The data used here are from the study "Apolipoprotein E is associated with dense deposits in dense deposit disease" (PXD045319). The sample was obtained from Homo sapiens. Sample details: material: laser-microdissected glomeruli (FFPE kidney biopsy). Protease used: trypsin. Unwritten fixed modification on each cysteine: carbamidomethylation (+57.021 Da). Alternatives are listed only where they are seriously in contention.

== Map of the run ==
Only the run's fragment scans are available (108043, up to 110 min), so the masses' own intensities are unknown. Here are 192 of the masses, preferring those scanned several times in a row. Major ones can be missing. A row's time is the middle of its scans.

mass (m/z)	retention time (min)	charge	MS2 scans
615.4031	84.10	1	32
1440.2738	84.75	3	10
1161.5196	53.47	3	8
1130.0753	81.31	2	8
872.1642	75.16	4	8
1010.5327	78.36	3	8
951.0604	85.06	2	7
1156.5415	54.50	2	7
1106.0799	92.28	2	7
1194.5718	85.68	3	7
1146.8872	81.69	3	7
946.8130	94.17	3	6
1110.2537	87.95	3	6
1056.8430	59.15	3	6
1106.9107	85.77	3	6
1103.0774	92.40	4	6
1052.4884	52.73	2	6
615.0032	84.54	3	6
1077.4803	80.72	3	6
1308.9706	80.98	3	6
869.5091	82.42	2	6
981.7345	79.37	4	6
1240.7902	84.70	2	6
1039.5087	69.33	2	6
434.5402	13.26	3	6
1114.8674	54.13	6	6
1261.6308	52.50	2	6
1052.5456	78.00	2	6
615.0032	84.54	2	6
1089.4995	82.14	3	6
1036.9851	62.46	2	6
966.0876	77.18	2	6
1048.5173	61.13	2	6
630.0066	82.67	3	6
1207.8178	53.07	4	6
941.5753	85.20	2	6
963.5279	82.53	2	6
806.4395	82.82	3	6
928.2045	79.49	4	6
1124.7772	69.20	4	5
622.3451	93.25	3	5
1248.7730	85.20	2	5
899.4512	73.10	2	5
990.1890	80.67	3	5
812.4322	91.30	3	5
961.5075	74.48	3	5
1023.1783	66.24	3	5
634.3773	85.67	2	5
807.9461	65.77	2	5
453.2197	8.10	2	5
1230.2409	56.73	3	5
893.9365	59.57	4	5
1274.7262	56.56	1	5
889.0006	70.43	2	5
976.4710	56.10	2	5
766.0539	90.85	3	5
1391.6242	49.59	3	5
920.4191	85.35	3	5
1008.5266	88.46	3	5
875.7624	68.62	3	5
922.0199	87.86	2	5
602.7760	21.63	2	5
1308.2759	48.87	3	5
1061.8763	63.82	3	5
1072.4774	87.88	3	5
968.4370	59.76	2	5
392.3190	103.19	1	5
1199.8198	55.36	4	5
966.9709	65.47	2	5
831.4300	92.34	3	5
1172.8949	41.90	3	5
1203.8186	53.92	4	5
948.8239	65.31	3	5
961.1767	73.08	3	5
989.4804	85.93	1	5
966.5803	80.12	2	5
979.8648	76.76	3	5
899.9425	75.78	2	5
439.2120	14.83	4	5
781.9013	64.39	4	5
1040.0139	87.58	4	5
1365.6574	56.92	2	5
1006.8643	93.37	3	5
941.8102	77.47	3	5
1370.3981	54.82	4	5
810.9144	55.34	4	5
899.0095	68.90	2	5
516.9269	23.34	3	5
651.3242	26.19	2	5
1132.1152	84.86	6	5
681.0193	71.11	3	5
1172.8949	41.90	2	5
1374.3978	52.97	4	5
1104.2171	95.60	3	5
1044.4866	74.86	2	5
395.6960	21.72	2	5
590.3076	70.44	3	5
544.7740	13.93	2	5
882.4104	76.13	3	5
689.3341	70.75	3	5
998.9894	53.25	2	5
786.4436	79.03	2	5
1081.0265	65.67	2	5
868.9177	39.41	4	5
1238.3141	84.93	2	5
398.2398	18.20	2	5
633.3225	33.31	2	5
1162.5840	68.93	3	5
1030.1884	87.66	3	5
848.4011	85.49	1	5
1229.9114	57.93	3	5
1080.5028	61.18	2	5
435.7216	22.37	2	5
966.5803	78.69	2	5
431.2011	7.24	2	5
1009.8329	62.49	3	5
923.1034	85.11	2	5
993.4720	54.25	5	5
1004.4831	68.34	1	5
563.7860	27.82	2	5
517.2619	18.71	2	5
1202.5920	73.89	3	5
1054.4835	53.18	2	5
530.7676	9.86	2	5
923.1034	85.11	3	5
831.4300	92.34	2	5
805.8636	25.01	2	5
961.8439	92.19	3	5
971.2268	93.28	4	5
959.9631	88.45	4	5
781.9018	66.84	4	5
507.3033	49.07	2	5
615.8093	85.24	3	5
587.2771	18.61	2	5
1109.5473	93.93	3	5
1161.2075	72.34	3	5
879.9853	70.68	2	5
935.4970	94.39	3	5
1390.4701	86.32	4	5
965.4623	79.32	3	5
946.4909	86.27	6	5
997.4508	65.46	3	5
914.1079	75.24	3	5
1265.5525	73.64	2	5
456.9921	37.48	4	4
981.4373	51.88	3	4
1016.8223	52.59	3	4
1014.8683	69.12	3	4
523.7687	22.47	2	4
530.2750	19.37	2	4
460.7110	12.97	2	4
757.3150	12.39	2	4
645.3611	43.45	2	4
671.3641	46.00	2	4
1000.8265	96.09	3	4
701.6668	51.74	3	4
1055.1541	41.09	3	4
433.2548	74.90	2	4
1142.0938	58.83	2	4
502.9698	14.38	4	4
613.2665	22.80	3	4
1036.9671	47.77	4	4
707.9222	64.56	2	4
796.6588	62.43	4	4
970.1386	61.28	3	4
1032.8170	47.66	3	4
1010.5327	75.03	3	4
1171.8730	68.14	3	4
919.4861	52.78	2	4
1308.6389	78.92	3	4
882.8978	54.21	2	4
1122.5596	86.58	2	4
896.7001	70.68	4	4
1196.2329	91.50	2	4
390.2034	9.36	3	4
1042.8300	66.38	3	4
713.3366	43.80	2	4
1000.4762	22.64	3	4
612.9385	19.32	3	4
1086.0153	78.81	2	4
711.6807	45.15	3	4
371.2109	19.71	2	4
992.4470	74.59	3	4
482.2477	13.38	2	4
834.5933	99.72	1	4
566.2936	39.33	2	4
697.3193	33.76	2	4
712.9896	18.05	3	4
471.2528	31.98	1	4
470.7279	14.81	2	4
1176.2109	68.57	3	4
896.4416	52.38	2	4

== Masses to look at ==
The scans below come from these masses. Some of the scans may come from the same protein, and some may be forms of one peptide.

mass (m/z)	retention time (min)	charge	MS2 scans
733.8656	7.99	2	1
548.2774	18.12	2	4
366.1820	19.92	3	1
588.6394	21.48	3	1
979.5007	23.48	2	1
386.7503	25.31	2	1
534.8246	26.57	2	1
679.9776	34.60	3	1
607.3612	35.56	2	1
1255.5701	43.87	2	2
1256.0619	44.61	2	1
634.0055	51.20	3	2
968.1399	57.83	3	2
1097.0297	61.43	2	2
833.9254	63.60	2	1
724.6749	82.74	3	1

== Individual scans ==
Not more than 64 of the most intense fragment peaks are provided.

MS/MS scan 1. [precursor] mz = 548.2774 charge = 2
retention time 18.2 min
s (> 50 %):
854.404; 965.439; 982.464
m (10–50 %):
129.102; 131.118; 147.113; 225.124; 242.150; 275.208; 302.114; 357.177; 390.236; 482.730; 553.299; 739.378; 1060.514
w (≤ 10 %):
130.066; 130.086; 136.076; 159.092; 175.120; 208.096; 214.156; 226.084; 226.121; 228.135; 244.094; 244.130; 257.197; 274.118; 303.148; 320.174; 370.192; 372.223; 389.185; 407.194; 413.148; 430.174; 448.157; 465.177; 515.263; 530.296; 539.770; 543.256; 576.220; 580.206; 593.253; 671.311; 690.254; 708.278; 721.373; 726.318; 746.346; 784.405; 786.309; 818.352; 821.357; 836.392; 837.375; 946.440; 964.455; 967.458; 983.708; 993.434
Labelled peaks: 147.113 = y1 +K, 275.208 = y2 +K, 390.236 = y3 +D, 553.299 = y4 +Y, 739.378 = y5 +W, 370.192 = y5++, 854.404 = y6 +D, 982.464 = y7 +Q, 242.150 = b2 +IQ, 357.177 = b3 +D, 543.256 = b4 +W, 129.102 = y1-H2O, 130.086 = y1-NH3, 257.197 = y2-H2O, 372.223 = y3-H2O, 721.373 = y5-H2O, 836.392 = y6-H2O, 837.375 = y6-NH3, 964.455 = y7-H2O, 965.439 = y7-NH3, 482.730 = y7-H2O++, 225.124 = b2-NH3, 214.156 = a2, 515.263 = a4, 539.770 = parent-NH3++, 244.094 = internal QD, 244.130 = internal DK, 274.118 = internal DW-CO, 302.114 = internal DW, 407.194 = internal YDK, 430.174 = internal QDW, 465.177 = internal DWY, 580.206 = internal DWYD, 136.076 = imm. Y, 159.092 = imm. W
Proposed sequence: IQDWYDKK (prob. 0.99)
Source protein: Keratin, type I cytoskeletal 9 (KRT9, P35527) (or a close relative), a common contaminant

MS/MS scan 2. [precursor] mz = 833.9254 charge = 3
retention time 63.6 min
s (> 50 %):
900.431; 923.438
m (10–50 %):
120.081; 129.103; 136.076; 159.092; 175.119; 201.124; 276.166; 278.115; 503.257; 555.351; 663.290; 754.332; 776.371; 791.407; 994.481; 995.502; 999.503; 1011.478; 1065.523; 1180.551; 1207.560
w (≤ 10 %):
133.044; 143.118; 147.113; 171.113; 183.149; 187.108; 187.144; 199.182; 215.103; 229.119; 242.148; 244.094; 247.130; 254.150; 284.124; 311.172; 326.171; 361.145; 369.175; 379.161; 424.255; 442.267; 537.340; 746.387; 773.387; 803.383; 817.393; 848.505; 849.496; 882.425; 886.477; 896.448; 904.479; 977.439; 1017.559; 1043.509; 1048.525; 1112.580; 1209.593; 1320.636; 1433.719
Labelled peaks: no assignments
Proposed sequence: no peptide assigned
A peptide near this m/z would explain some peaks: EVGTPHGIILDSVDAAFICPGSSR/3 at m/z 833.42, with 175.119 = y1, 229.119 = b2, 503.257 = y5, 663.290 = y6, 776.371 = y7, 791.407 = b8, 923.438 = y8, 994.481 = y9, 1433.719 = b14

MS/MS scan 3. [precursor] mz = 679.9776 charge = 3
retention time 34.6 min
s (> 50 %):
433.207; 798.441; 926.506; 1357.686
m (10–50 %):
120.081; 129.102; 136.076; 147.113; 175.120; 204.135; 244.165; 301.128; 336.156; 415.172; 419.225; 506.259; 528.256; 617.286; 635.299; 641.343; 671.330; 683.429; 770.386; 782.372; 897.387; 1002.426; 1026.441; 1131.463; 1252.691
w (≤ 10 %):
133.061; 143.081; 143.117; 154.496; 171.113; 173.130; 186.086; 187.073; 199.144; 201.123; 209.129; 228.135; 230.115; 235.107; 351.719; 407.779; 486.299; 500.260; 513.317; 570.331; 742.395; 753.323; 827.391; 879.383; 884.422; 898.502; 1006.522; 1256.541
Labelled peaks: 147.113 = y1 +K, 204.135 = y2 +G, 419.225 = y5 +SGA, 506.259 = y6 +S, 635.299 = y7 +E, 782.372 = y8 +F, 897.387 = y9 +D, 1026.441 = y10 +E, 301.128 = b2 +YH, 415.172 = b3 +N, 528.256 = b4 +L, 641.343 = b5 +L, 770.386 = b6 +E, 827.391 = b7 +G, 884.422 = b8 +G, 1256.541 = b11 +QED, 129.102 = y1-H2O, 617.286 = y7-H2O, 879.383 = y9-H2O, 500.260 = a4, 186.086 = internal GAG, 120.081 = imm. F, 136.076 = imm. Y
Proposed sequence: YHNLLEGGQEDFESSGAGK (prob. 0.99)
Source protein: Keratin, type I cytoskeletal 9 (KRT9, P35527) (or a close relative), a common contaminant

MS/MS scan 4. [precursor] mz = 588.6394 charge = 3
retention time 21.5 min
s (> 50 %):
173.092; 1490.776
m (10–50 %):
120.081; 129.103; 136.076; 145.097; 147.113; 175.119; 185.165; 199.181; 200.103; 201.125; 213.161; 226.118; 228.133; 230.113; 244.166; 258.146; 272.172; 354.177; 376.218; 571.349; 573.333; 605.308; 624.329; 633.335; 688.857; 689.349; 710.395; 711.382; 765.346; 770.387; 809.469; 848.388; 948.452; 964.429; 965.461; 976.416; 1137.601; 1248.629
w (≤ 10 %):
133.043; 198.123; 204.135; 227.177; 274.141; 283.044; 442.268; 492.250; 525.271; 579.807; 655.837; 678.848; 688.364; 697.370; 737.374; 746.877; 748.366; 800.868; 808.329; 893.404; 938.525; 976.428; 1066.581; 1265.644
Labelled peaks: 175.119 = y1 +R, 573.333 = y4 +EK[Formyl]L, 710.395 = y5 +H, 809.469 = y6 +V, 1137.601 = y9 +AQE, 633.335 = y10++ +Q, 697.370 = y11++ +Q, 1490.776 = y12 +P, 173.092 = b2 +TA, 274.141 = b3 +T, 525.271 = y8-NH3++, 1248.629 = y10-NH3, 624.329 = y10-H2O++, 688.364 = y11-H2O++, 688.857 = y11-NH3++, 737.374 = y12-NH3++, 145.097 = a2, 198.123 = internal PQ-CO, 200.103 = internal QA, 226.118 = internal PQ, 354.177 = internal PQQ
Proposed sequence: TATPQQAQEVHEK[Formyl]LR (prob. 0.85)
Source protein: Triosephosphate isomerase (TPI1, P60174)

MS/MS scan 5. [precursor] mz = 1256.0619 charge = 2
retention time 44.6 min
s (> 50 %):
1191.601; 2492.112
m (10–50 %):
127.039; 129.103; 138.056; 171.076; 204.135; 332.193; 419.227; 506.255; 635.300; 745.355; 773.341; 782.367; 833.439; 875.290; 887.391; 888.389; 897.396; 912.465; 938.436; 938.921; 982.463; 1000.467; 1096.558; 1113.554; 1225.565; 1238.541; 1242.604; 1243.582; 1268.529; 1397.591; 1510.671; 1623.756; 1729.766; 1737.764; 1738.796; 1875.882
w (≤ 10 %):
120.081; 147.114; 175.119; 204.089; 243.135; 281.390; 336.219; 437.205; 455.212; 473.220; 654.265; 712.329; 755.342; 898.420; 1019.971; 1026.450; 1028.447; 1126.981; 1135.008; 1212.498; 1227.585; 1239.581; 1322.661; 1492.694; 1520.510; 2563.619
Against scan 3, the neutral mass is about 473.20 Da heavier. Recurring here: scan 3's y1, y2, y5, y6, y7, y8, y9 and y10. Shifted by that mass: that scan's b3 to 888.389 (b7 here), b6 to 1243.582 (b10 here), b11 to 1729.766 (b15 here).
Labelled peaks: 147.114 = y1 +K, 204.135 = y2 +G, 332.193 = y4 +GA, 419.227 = y5 +S, 506.255 = y6 +S, 635.300 = y7 +E, 782.367 = y8 +F, 897.396 = y9 +D, 1026.450 = y10 +E, 1268.529 = y13 +GGQ, 1397.591 = y14 +E, 1510.671 = y15 +L, 1623.756 = y16 +L, 1738.796 = y17 +N[Deamidated], 938.436 = y18++ +H, 1019.971 = y19++ +Y, 1135.008 = y21++ +ET, 243.135 = b2 +EI, 473.220 = b4 +ET, 773.341 = b6 +YH, 888.389 = b7 +N[Deamidated], 1243.582 = b10 +LLE, 1729.766 = b15, 938.921 = b16++ +F, 129.103 = y1-H2O, 455.212 = b4-H2O, 755.342 = b6-H2O, 1225.565 = b10-H2O, 745.355 = a6, 120.081 = imm. F
Proposed sequence: EIETYHN[Deamidated]LLEGGQEDFESSGAGK (prob. 0.85)
Source protein: Keratin, type I cytoskeletal 9 (KRT9, P35527) (or a close relative), a common contaminant

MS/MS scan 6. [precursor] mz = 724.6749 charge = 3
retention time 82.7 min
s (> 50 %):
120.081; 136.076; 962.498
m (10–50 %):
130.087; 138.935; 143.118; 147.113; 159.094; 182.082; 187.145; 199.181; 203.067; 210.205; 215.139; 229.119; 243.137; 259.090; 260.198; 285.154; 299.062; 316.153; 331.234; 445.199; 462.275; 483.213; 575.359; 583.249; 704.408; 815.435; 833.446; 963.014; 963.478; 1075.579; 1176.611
Labelled peaks: 147.113 = y1 +K, 260.198 = y2 +L, 331.234 = y3 +A, 462.275 = y4 +M, 575.359 = y5 +L, 704.408 = y6 +E, 833.446 = y7 +E, 962.498 = y8 +Q[Deamidated], 1075.579 = y9 +L, 1176.611 = y10 +T, 203.067 = b2 +SD, 316.153 = b3 +L, 445.199 = b4 +E, 130.087 = y1-NH3, 815.435 = y7-H2O, 187.145 = internal TL-CO, 215.139 = internal TL, 229.119 = internal DL, 243.137 = internal LE, 136.076 = imm. Y
Proposed sequence: SDLEMQYETLQ[Deamidated]EELMALK (prob. 0.99)
Source protein: Keratin, type I cytoskeletal 9 (KRT9, P35527) (or a close relative), a common contaminant

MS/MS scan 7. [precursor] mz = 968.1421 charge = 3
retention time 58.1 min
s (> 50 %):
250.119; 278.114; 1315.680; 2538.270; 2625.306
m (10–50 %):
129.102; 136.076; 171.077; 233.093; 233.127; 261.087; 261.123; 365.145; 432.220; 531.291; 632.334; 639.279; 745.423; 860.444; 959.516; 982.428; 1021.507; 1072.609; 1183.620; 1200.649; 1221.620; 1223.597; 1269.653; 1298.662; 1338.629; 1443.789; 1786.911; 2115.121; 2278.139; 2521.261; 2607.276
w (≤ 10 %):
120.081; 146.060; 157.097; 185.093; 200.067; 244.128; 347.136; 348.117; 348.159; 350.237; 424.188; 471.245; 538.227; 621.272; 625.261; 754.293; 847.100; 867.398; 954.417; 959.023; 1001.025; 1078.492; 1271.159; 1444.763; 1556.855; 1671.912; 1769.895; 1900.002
Labelled peaks: 432.220 = y4, 531.291 = y5 +V, 632.334 = y6 +T, 745.423 = y7 +L, 860.444 = y8 +D, 959.516 = y9 +V, 1072.609 = y10 +I, 1200.649 = y11 +Q, 1315.680 = y12 +D, 1443.789 = y13 +K, 1556.855 = y14 +L, 1671.912 = y15 +D, 1786.911 = y16 +D, 1900.002 = y17 +I, 1001.025 = y18++ +T, 2115.121 = y19 +N, 2278.139 = y20 +Y, 2538.270 = y22 +PY, 1269.653 = y22++, 2625.306 = y23 +S, 278.114 = b2 +NY, 365.145 = b3 +S, 625.261 = b5 +PY, 129.102 = y1-H2O, 244.128 = y2-NH3, 1183.620 = y11-NH3, 1298.662 = y12-NH3, 1769.895 = y16-NH3, 2521.261 = y22-NH3, 2607.276 = y23-H2O, 261.087 = b2-NH3, 347.136 = b3-H2O, 348.117 = b3-NH3, 250.119 = a2, 157.097 = internal VG, 185.093 = internal SP, 233.127 = internal PY-CO, 261.123 = internal PY, 424.188 = internal PYY, 538.227 = internal PYYN, 639.279 = internal PYYNT, 136.076 = imm. Y
Proposed sequence: NYSPYYNTIDDLKDQIVDLTVGNNK (prob. 0.99)
Source protein: Keratin, type I cytoskeletal 9 (KRT9, P35527) (or a close relative), a common contaminant

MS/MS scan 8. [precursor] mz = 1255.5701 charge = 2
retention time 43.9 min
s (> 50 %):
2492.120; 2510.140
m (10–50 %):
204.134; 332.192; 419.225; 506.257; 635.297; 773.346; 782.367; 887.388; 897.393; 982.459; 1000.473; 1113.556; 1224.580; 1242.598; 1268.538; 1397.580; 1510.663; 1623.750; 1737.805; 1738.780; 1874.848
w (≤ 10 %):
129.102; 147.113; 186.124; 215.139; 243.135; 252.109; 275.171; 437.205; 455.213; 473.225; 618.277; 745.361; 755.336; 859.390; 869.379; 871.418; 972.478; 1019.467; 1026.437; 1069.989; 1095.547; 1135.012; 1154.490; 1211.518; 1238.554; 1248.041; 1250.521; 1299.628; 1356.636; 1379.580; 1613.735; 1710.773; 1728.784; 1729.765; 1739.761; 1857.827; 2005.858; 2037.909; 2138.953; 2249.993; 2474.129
Against scan 5, the neutral mass is about 0.98 Da lighter. Shared peaks include scan 5's y7, y8, y9, y10, y13, y14, y15 and y16. Shifted by that mass, divided by the ion's charge: scan 5's b7 to 887.388, b10 to 1242.598, b15 to 1728.784, y17 to 1737.805, y19++ to 1019.467.
Labelled peaks: 147.113 = y1 +K, 204.134 = y2 +G, 275.171 = y3 +A, 332.192 = y4 +G, 419.225 = y5 +S, 506.257 = y6 +S, 635.297 = y7 +E, 782.367 = y8 +F, 897.393 = y9 +D, 1026.437 = y10 +E, 1154.490 = y11 +Q, 1211.518 = y12 +G, 1268.538 = y13 +G, 1397.580 = y14 +E, 1510.663 = y15 +L, 1623.750 = y16 +L, 1737.805 = y17 +N, 1874.848 = y18 +H, 2037.909 = y19 +Y, 1019.467 = y19++, 2138.953 = y20 +T, 1069.989 = y20++, 243.135 = b2 +EI, 473.225 = b4 +ET, 773.346 = b6 +YH, 887.388 = b7 +N, 1000.473 = b8 +L, 1113.556 = b9 +L, 1242.598 = b10 +E, 1299.628 = b11 +G, 1356.636 = b12 +G, 1613.735 = b14 +QE, 1728.784 = b15 +D, 129.102 = y1-H2O, 186.124 = y2-H2O, 1250.521 = y13-H2O, 1379.580 = y14-H2O, 2249.993 = y21-H2O, 455.213 = b4-H2O, 618.277 = b5-H2O, 755.336 = b6-H2O, 869.379 = b7-H2O, 982.459 = b8-H2O, 1095.547 = b9-H2O, 1224.580 = b10-H2O, 1710.773 = b15-H2O, 1857.827 = b16-H2O, 215.139 = a2, 859.390 = a7, 972.478 = a8, 2510.140 = parent, 252.109 = internal HN
Proposed sequence: EIETYHNLLEGGQEDFESSGAGK (prob. 0.99)
Source protein: Keratin, type I cytoskeletal 9 (KRT9, P35527) (or a close relative), a common contaminant

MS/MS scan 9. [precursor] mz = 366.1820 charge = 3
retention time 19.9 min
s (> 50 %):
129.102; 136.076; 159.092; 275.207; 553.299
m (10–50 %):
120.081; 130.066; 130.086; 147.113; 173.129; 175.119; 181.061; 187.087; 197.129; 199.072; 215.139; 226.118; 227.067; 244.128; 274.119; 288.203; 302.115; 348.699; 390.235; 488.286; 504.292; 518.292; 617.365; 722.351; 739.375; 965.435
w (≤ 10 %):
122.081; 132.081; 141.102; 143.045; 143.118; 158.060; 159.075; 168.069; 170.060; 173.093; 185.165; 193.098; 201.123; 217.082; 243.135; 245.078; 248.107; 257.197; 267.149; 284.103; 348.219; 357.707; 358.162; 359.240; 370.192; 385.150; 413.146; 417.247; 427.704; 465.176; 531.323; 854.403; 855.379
Compared with scan 1, the neutral mass is about 0.98 Da heavier. The peaks in common include scan 1's y1, y2, y3, y4, y5, y5++ and y6. Moved by the same mass: that scan's b2 to 243.135, b3 to 358.162.
Labelled peaks: 147.113 = y1 +K, 275.207 = y2 +K, 390.235 = y3 +D, 553.299 = y4 +Y, 739.375 = y5 +W, 370.192 = y5++, 854.403 = y6 +D, 427.704 = y6++, 243.135 = b2 +IQ[Deamidated], 358.162 = b3 +D, 129.102 = y1-H2O, 130.086 = y1-NH3, 257.197 = y2-H2O, 722.351 = y5-NH3, 965.435 = y7-H2O, 215.139 = a2, 217.082 = internal Q[Deamidated]D-CO, 244.128 = internal DK, 245.078 = internal Q[Deamidated]D, 274.119 = internal DW-CO, 302.115 = internal DW, 465.176 = internal DWY, 136.076 = imm. Y, 159.092 = imm. W
Proposed sequence: IQ[Deamidated]DWYDKK (prob. 0.98)
Source protein: Keratin, type I cytoskeletal 9 (KRT9, P35527) (or a close relative), a common contaminant

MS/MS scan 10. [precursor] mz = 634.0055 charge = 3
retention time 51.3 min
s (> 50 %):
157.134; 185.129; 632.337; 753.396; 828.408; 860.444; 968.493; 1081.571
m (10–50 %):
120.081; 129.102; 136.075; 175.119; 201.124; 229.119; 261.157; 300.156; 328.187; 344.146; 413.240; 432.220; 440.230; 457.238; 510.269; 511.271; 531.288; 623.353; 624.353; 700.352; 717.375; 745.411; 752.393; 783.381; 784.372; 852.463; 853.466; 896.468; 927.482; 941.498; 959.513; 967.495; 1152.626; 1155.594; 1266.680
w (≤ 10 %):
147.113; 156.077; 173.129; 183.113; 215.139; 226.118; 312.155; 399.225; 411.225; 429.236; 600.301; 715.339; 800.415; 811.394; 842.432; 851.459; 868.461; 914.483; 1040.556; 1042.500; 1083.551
Against scan 7, this peptide measures about 1002.41 Da lighter. Recurring here: that scan's y4, y5, y6, y7, y8 and y9.
Labelled peaks: 147.113 = y1 +K, 261.157 = y2 +N, 432.220 = y4 +GN, 531.288 = y5 +V, 632.337 = y6 +T, 745.411 = y7 +L, 860.444 = y8 +D, 959.513 = y9 +V, 229.119 = b2 +ID, 344.146 = b3 +D, 457.238 = b4 +L, 700.352 = b6 +KD, 828.408 = b7 +Q, 941.498 = b8 +I, 1040.556 = b9 +V, 1155.594 = b10 +D, 129.102 = y1-H2O, 842.432 = y8-H2O, 811.394 = b7-NH3, 868.461 = b16-H2O++, 201.124 = a2, 429.236 = a4, 800.415 = a7, 328.187 = internal IVD
Proposed sequence: IDDLKDQIVDLTVGNNK (prob. 0.99)
Source protein: Keratin, type I cytoskeletal 9 (KRT9, P35527) (or a close relative), a common contaminant

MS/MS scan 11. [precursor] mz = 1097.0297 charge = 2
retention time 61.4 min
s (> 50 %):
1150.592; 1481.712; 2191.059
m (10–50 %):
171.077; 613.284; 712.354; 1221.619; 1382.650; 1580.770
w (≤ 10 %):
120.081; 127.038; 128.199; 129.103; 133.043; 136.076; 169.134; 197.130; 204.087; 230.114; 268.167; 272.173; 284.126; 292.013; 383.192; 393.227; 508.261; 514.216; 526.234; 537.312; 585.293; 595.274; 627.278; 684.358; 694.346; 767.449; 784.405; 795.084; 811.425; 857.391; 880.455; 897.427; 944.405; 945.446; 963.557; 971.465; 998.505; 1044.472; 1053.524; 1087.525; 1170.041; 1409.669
Labelled peaks: no assignments
Proposed sequence: unidentified

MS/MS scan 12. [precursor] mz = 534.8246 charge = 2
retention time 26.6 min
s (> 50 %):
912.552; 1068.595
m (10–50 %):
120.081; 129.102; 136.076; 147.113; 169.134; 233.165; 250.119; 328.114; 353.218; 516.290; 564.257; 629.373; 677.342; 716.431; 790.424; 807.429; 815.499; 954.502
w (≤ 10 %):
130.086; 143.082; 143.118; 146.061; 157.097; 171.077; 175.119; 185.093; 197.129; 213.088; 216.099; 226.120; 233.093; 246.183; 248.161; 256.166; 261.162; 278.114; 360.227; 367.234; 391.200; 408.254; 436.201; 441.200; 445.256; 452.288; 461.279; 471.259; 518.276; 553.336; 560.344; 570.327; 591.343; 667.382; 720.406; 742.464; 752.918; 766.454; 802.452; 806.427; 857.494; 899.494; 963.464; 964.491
Labelled peaks: 147.113 = y1 +K, 246.183 = y2 +V, 360.227 = y3 +N, 461.279 = y4 +T, 560.344 = y5 +V, 716.431 = y6 +K[Formyl], 815.499 = y7 +V, 408.254 = y7++, 912.552 = y8 +P, 157.097 = b2 +GV, 353.218 = b4 +PV, 130.086 = y1-NH3, 129.102 = a2, 452.288 = internal VPVK[Formyl], 471.259 = internal K[Formyl]VTN, 553.336 = internal PVK[Formyl]VT, 667.382 = internal PVK[Formyl]VTN
Proposed sequence: GVPVK[Formyl]VTNVK (prob. 0.90)
Source protein: Argininosuccinate synthase (ASS1, P00966)

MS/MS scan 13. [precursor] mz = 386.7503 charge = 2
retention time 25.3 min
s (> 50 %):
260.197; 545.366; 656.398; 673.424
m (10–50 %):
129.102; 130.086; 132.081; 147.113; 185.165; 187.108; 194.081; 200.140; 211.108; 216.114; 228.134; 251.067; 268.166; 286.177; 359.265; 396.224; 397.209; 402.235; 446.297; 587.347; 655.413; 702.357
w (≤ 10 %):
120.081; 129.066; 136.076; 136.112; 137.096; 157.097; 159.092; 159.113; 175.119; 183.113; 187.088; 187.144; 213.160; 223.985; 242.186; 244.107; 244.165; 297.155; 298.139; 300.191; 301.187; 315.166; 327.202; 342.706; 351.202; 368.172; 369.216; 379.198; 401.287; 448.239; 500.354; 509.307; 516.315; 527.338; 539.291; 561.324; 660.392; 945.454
Labelled peaks: 147.113 = y1 +K, 260.197 = y2 +L, 359.265 = y3 +V, 446.297 = y4 +S, 545.366 = y5 +V, 673.424 = y6 +Q, 228.134 = b2 +VQ, 327.202 = b3 +V, 129.102 = y1-H2O, 130.086 = y1-NH3, 242.186 = y2-H2O, 655.413 = y6-H2O, 656.398 = y6-NH3, 211.108 = b2-NH3, 396.224 = b4-H2O, 397.209 = b4-NH3, 200.140 = a2, 159.113 = internal VS-CO, 185.165 = internal VL-CO, 187.108 = internal VS, 213.160 = internal VL, 268.166 = internal VSV-H2O, 286.177 = internal VSV, 297.155 = internal QVS-H2O, 300.191 = internal SVL, 315.166 = internal QVS
Proposed sequence: VQVSVLK (prob. 0.99)
Source protein: Argininosuccinate synthase (ASS1, P00966)

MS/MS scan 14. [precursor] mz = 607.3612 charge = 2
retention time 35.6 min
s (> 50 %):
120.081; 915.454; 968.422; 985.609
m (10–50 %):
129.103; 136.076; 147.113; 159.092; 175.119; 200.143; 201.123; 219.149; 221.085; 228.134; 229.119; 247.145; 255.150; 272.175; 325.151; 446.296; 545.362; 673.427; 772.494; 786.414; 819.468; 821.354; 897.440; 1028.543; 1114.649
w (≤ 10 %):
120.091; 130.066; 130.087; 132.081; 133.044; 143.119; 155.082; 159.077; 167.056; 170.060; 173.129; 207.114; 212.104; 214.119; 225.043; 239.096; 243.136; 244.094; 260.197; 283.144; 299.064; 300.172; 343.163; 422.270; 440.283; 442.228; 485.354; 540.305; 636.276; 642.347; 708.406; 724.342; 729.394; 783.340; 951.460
Against scan 13, this peptide measures about 441.22 Da heavier. The peaks in common include scan 13's y1, y2, y4, y5 and y6.
Labelled peaks: 147.113 = y1 +K, 260.197 = y2 +L, 446.296 = y4 +SV, 545.362 = y5 +V, 673.427 = y6 +Q, 772.494 = y7 +V, 985.609 = y9 +GK[Formyl], 1114.649 = y10 +E, 229.119 = b2 +VE, 442.228 = b4 +GK[Formyl], 129.103 = y1-H2O, 130.087 = y1-NH3, 201.123 = a2, 325.151 = internal EGK[Formyl]-H2O, 343.163 = internal EGK[Formyl]
Proposed sequence: VEGK[Formyl]VQVSVLK (prob. 0.90)
Source protein: Argininosuccinate synthase (ASS1, P00966)

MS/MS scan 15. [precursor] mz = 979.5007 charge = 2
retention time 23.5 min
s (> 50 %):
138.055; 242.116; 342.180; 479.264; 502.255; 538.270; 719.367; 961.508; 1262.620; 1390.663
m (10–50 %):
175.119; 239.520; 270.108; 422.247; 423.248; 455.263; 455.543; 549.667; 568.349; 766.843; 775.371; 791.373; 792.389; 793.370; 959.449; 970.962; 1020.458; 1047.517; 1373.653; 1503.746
Labelled peaks: 719.367 = y7, 1047.517 = y10 +AQQ[Deamidated], 1262.620 = y12 +SQ, 1390.663 = y13 +Q, 1503.746 = y14 +L, 342.180 = b4, 455.263 = b5 +L, 568.349 = b6 +L, 959.449 = y9-NH3, 1373.653 = y13-NH3
Proposed sequence: AAAQLLQSQAQQ[Deamidated]SGAQQTK (prob. 0.75); AAAQLLQSQAQ[Deamidated]QSGAQQTK (prob. 0.10)
The fragments leave the site open.
Source protein: Septin-11 (SEPTIN11, Q9NVA2)

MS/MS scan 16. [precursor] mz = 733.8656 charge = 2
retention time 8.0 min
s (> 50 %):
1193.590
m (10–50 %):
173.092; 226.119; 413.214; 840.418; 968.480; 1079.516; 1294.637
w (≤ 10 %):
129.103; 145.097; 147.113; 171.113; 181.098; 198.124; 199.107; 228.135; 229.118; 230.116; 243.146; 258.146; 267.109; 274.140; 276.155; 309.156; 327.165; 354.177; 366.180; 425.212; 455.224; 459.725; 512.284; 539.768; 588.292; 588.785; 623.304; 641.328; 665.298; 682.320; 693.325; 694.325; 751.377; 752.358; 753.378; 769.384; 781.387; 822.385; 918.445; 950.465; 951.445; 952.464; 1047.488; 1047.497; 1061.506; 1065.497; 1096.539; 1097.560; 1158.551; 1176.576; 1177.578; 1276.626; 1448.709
Compared with scan 4, this peptide measures about 297.18 Da lighter. Shared peaks include that scan's b2 and b3. Shifted by that mass: scan 4's y4 to 276.155 (y2 here), y5 to 413.214 (y3 here), y6 to 512.284 (y4 here), y9 to 840.418 (y7 here), y12 to 1193.590 (y10 here).
Labelled peaks: 147.113 = y1 +K, 276.155 = y2 +E, 413.214 = y3 +H, 512.284 = y4 +V, 641.328 = y5 +E, 769.384 = y6 +Q, 840.418 = y7 +A, 968.480 = y8 +Q, 1096.539 = y9 +Q, 1193.590 = y10 +P, 1294.637 = y11 +T, 173.092 = b2 +TA, 274.140 = b3 +T, 129.103 = y1-H2O, 258.146 = y2-H2O, 751.377 = y6-H2O, 752.358 = y6-NH3, 950.465 = y8-H2O, 951.445 = y8-NH3, 1079.516 = y9-NH3, 539.768 = y9-H2O++, 1176.576 = y10-NH3, 588.292 = y10-H2O++, 588.785 = y10-NH3++, 1276.626 = y11-H2O, 145.097 = a2, 171.113 = internal TP-CO, 181.098 = internal TP-H2O, 198.124 = internal PQ-CO, 199.107 = internal TP, 226.119 = internal PQ, 229.118 = internal EV, 267.109 = internal HE, 309.156 = internal TPQ-H2O, 327.165 = internal TPQ, 354.177 = internal PQQ, 366.180 = internal EVH, 425.212 = internal PQQA, 455.224 = internal TPQQ, 682.320 = internal PQQAQE
Proposed sequence: TATPQQAQEVHEK (prob. 0.99)
Source protein: Triosephosphate isomerase (TPI1, P60174)

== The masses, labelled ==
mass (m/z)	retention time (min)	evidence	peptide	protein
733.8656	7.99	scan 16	TATPQQAQEVHEK	TPI1
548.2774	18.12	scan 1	IQDWYDKK	KRT9 (or a close relative), a contaminant
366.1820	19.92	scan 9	IQ[Deamidated]DWYDKK	KRT9 (or a close relative), a contaminant
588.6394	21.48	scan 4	TATPQQAQEVHEK[Formyl]LR	TPI1
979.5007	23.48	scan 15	AAAQLLQSQAQQ[Deamidated]SGAQQTK (site uncertain)	SEPTIN11
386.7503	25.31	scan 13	VQVSVLK	ASS1
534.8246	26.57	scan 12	GVPVK[Formyl]VTNVK	ASS1
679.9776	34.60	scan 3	YHNLLEGGQEDFESSGAGK	KRT9 (or a close relative), a contaminant
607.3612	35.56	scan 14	VEGK[Formyl]VQVSVLK	ASS1
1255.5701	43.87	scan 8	EIETYHNLLEGGQEDFESSGAGK	KRT9 (or a close relative), a contaminant
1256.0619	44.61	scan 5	EIETYHN[Deamidated]LLEGGQEDFESSGAGK	KRT9 (or a close relative), a contaminant
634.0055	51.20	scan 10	IDDLKDQIVDLTVGNNK	KRT9 (or a close relative), a contaminant
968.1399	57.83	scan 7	NYSPYYNTIDDLKDQIVDLTVGNNK	KRT9 (or a close relative), a contaminant
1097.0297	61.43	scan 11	unknown	-
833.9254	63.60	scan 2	unknown	-
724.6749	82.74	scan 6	SDLEMQYETLQ[Deamidated]EELMALK	KRT9 (or a close relative), a contaminant

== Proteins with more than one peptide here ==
- Scans 1, 3, 5, 6, 7, 8, 9 and 10: 6 peptides of Keratin, type I cytoskeletal 9 (KRT9, P35527), a common contaminant. These scans cover residues 185-192, 200-224, 272-289 and 450-472 of its 623 residues.
- Scans 4 and 16: 2 peptides of Triosephosphate isomerase (TPI1, P60174). These scans cover residues 176-190 of its 249 residues.
- Scans 12, 13 and 14: 3 peptides of Argininosuccinate synthase (ASS1, P00966). These scans cover residues 230-239 and 345-355 of its 412 residues.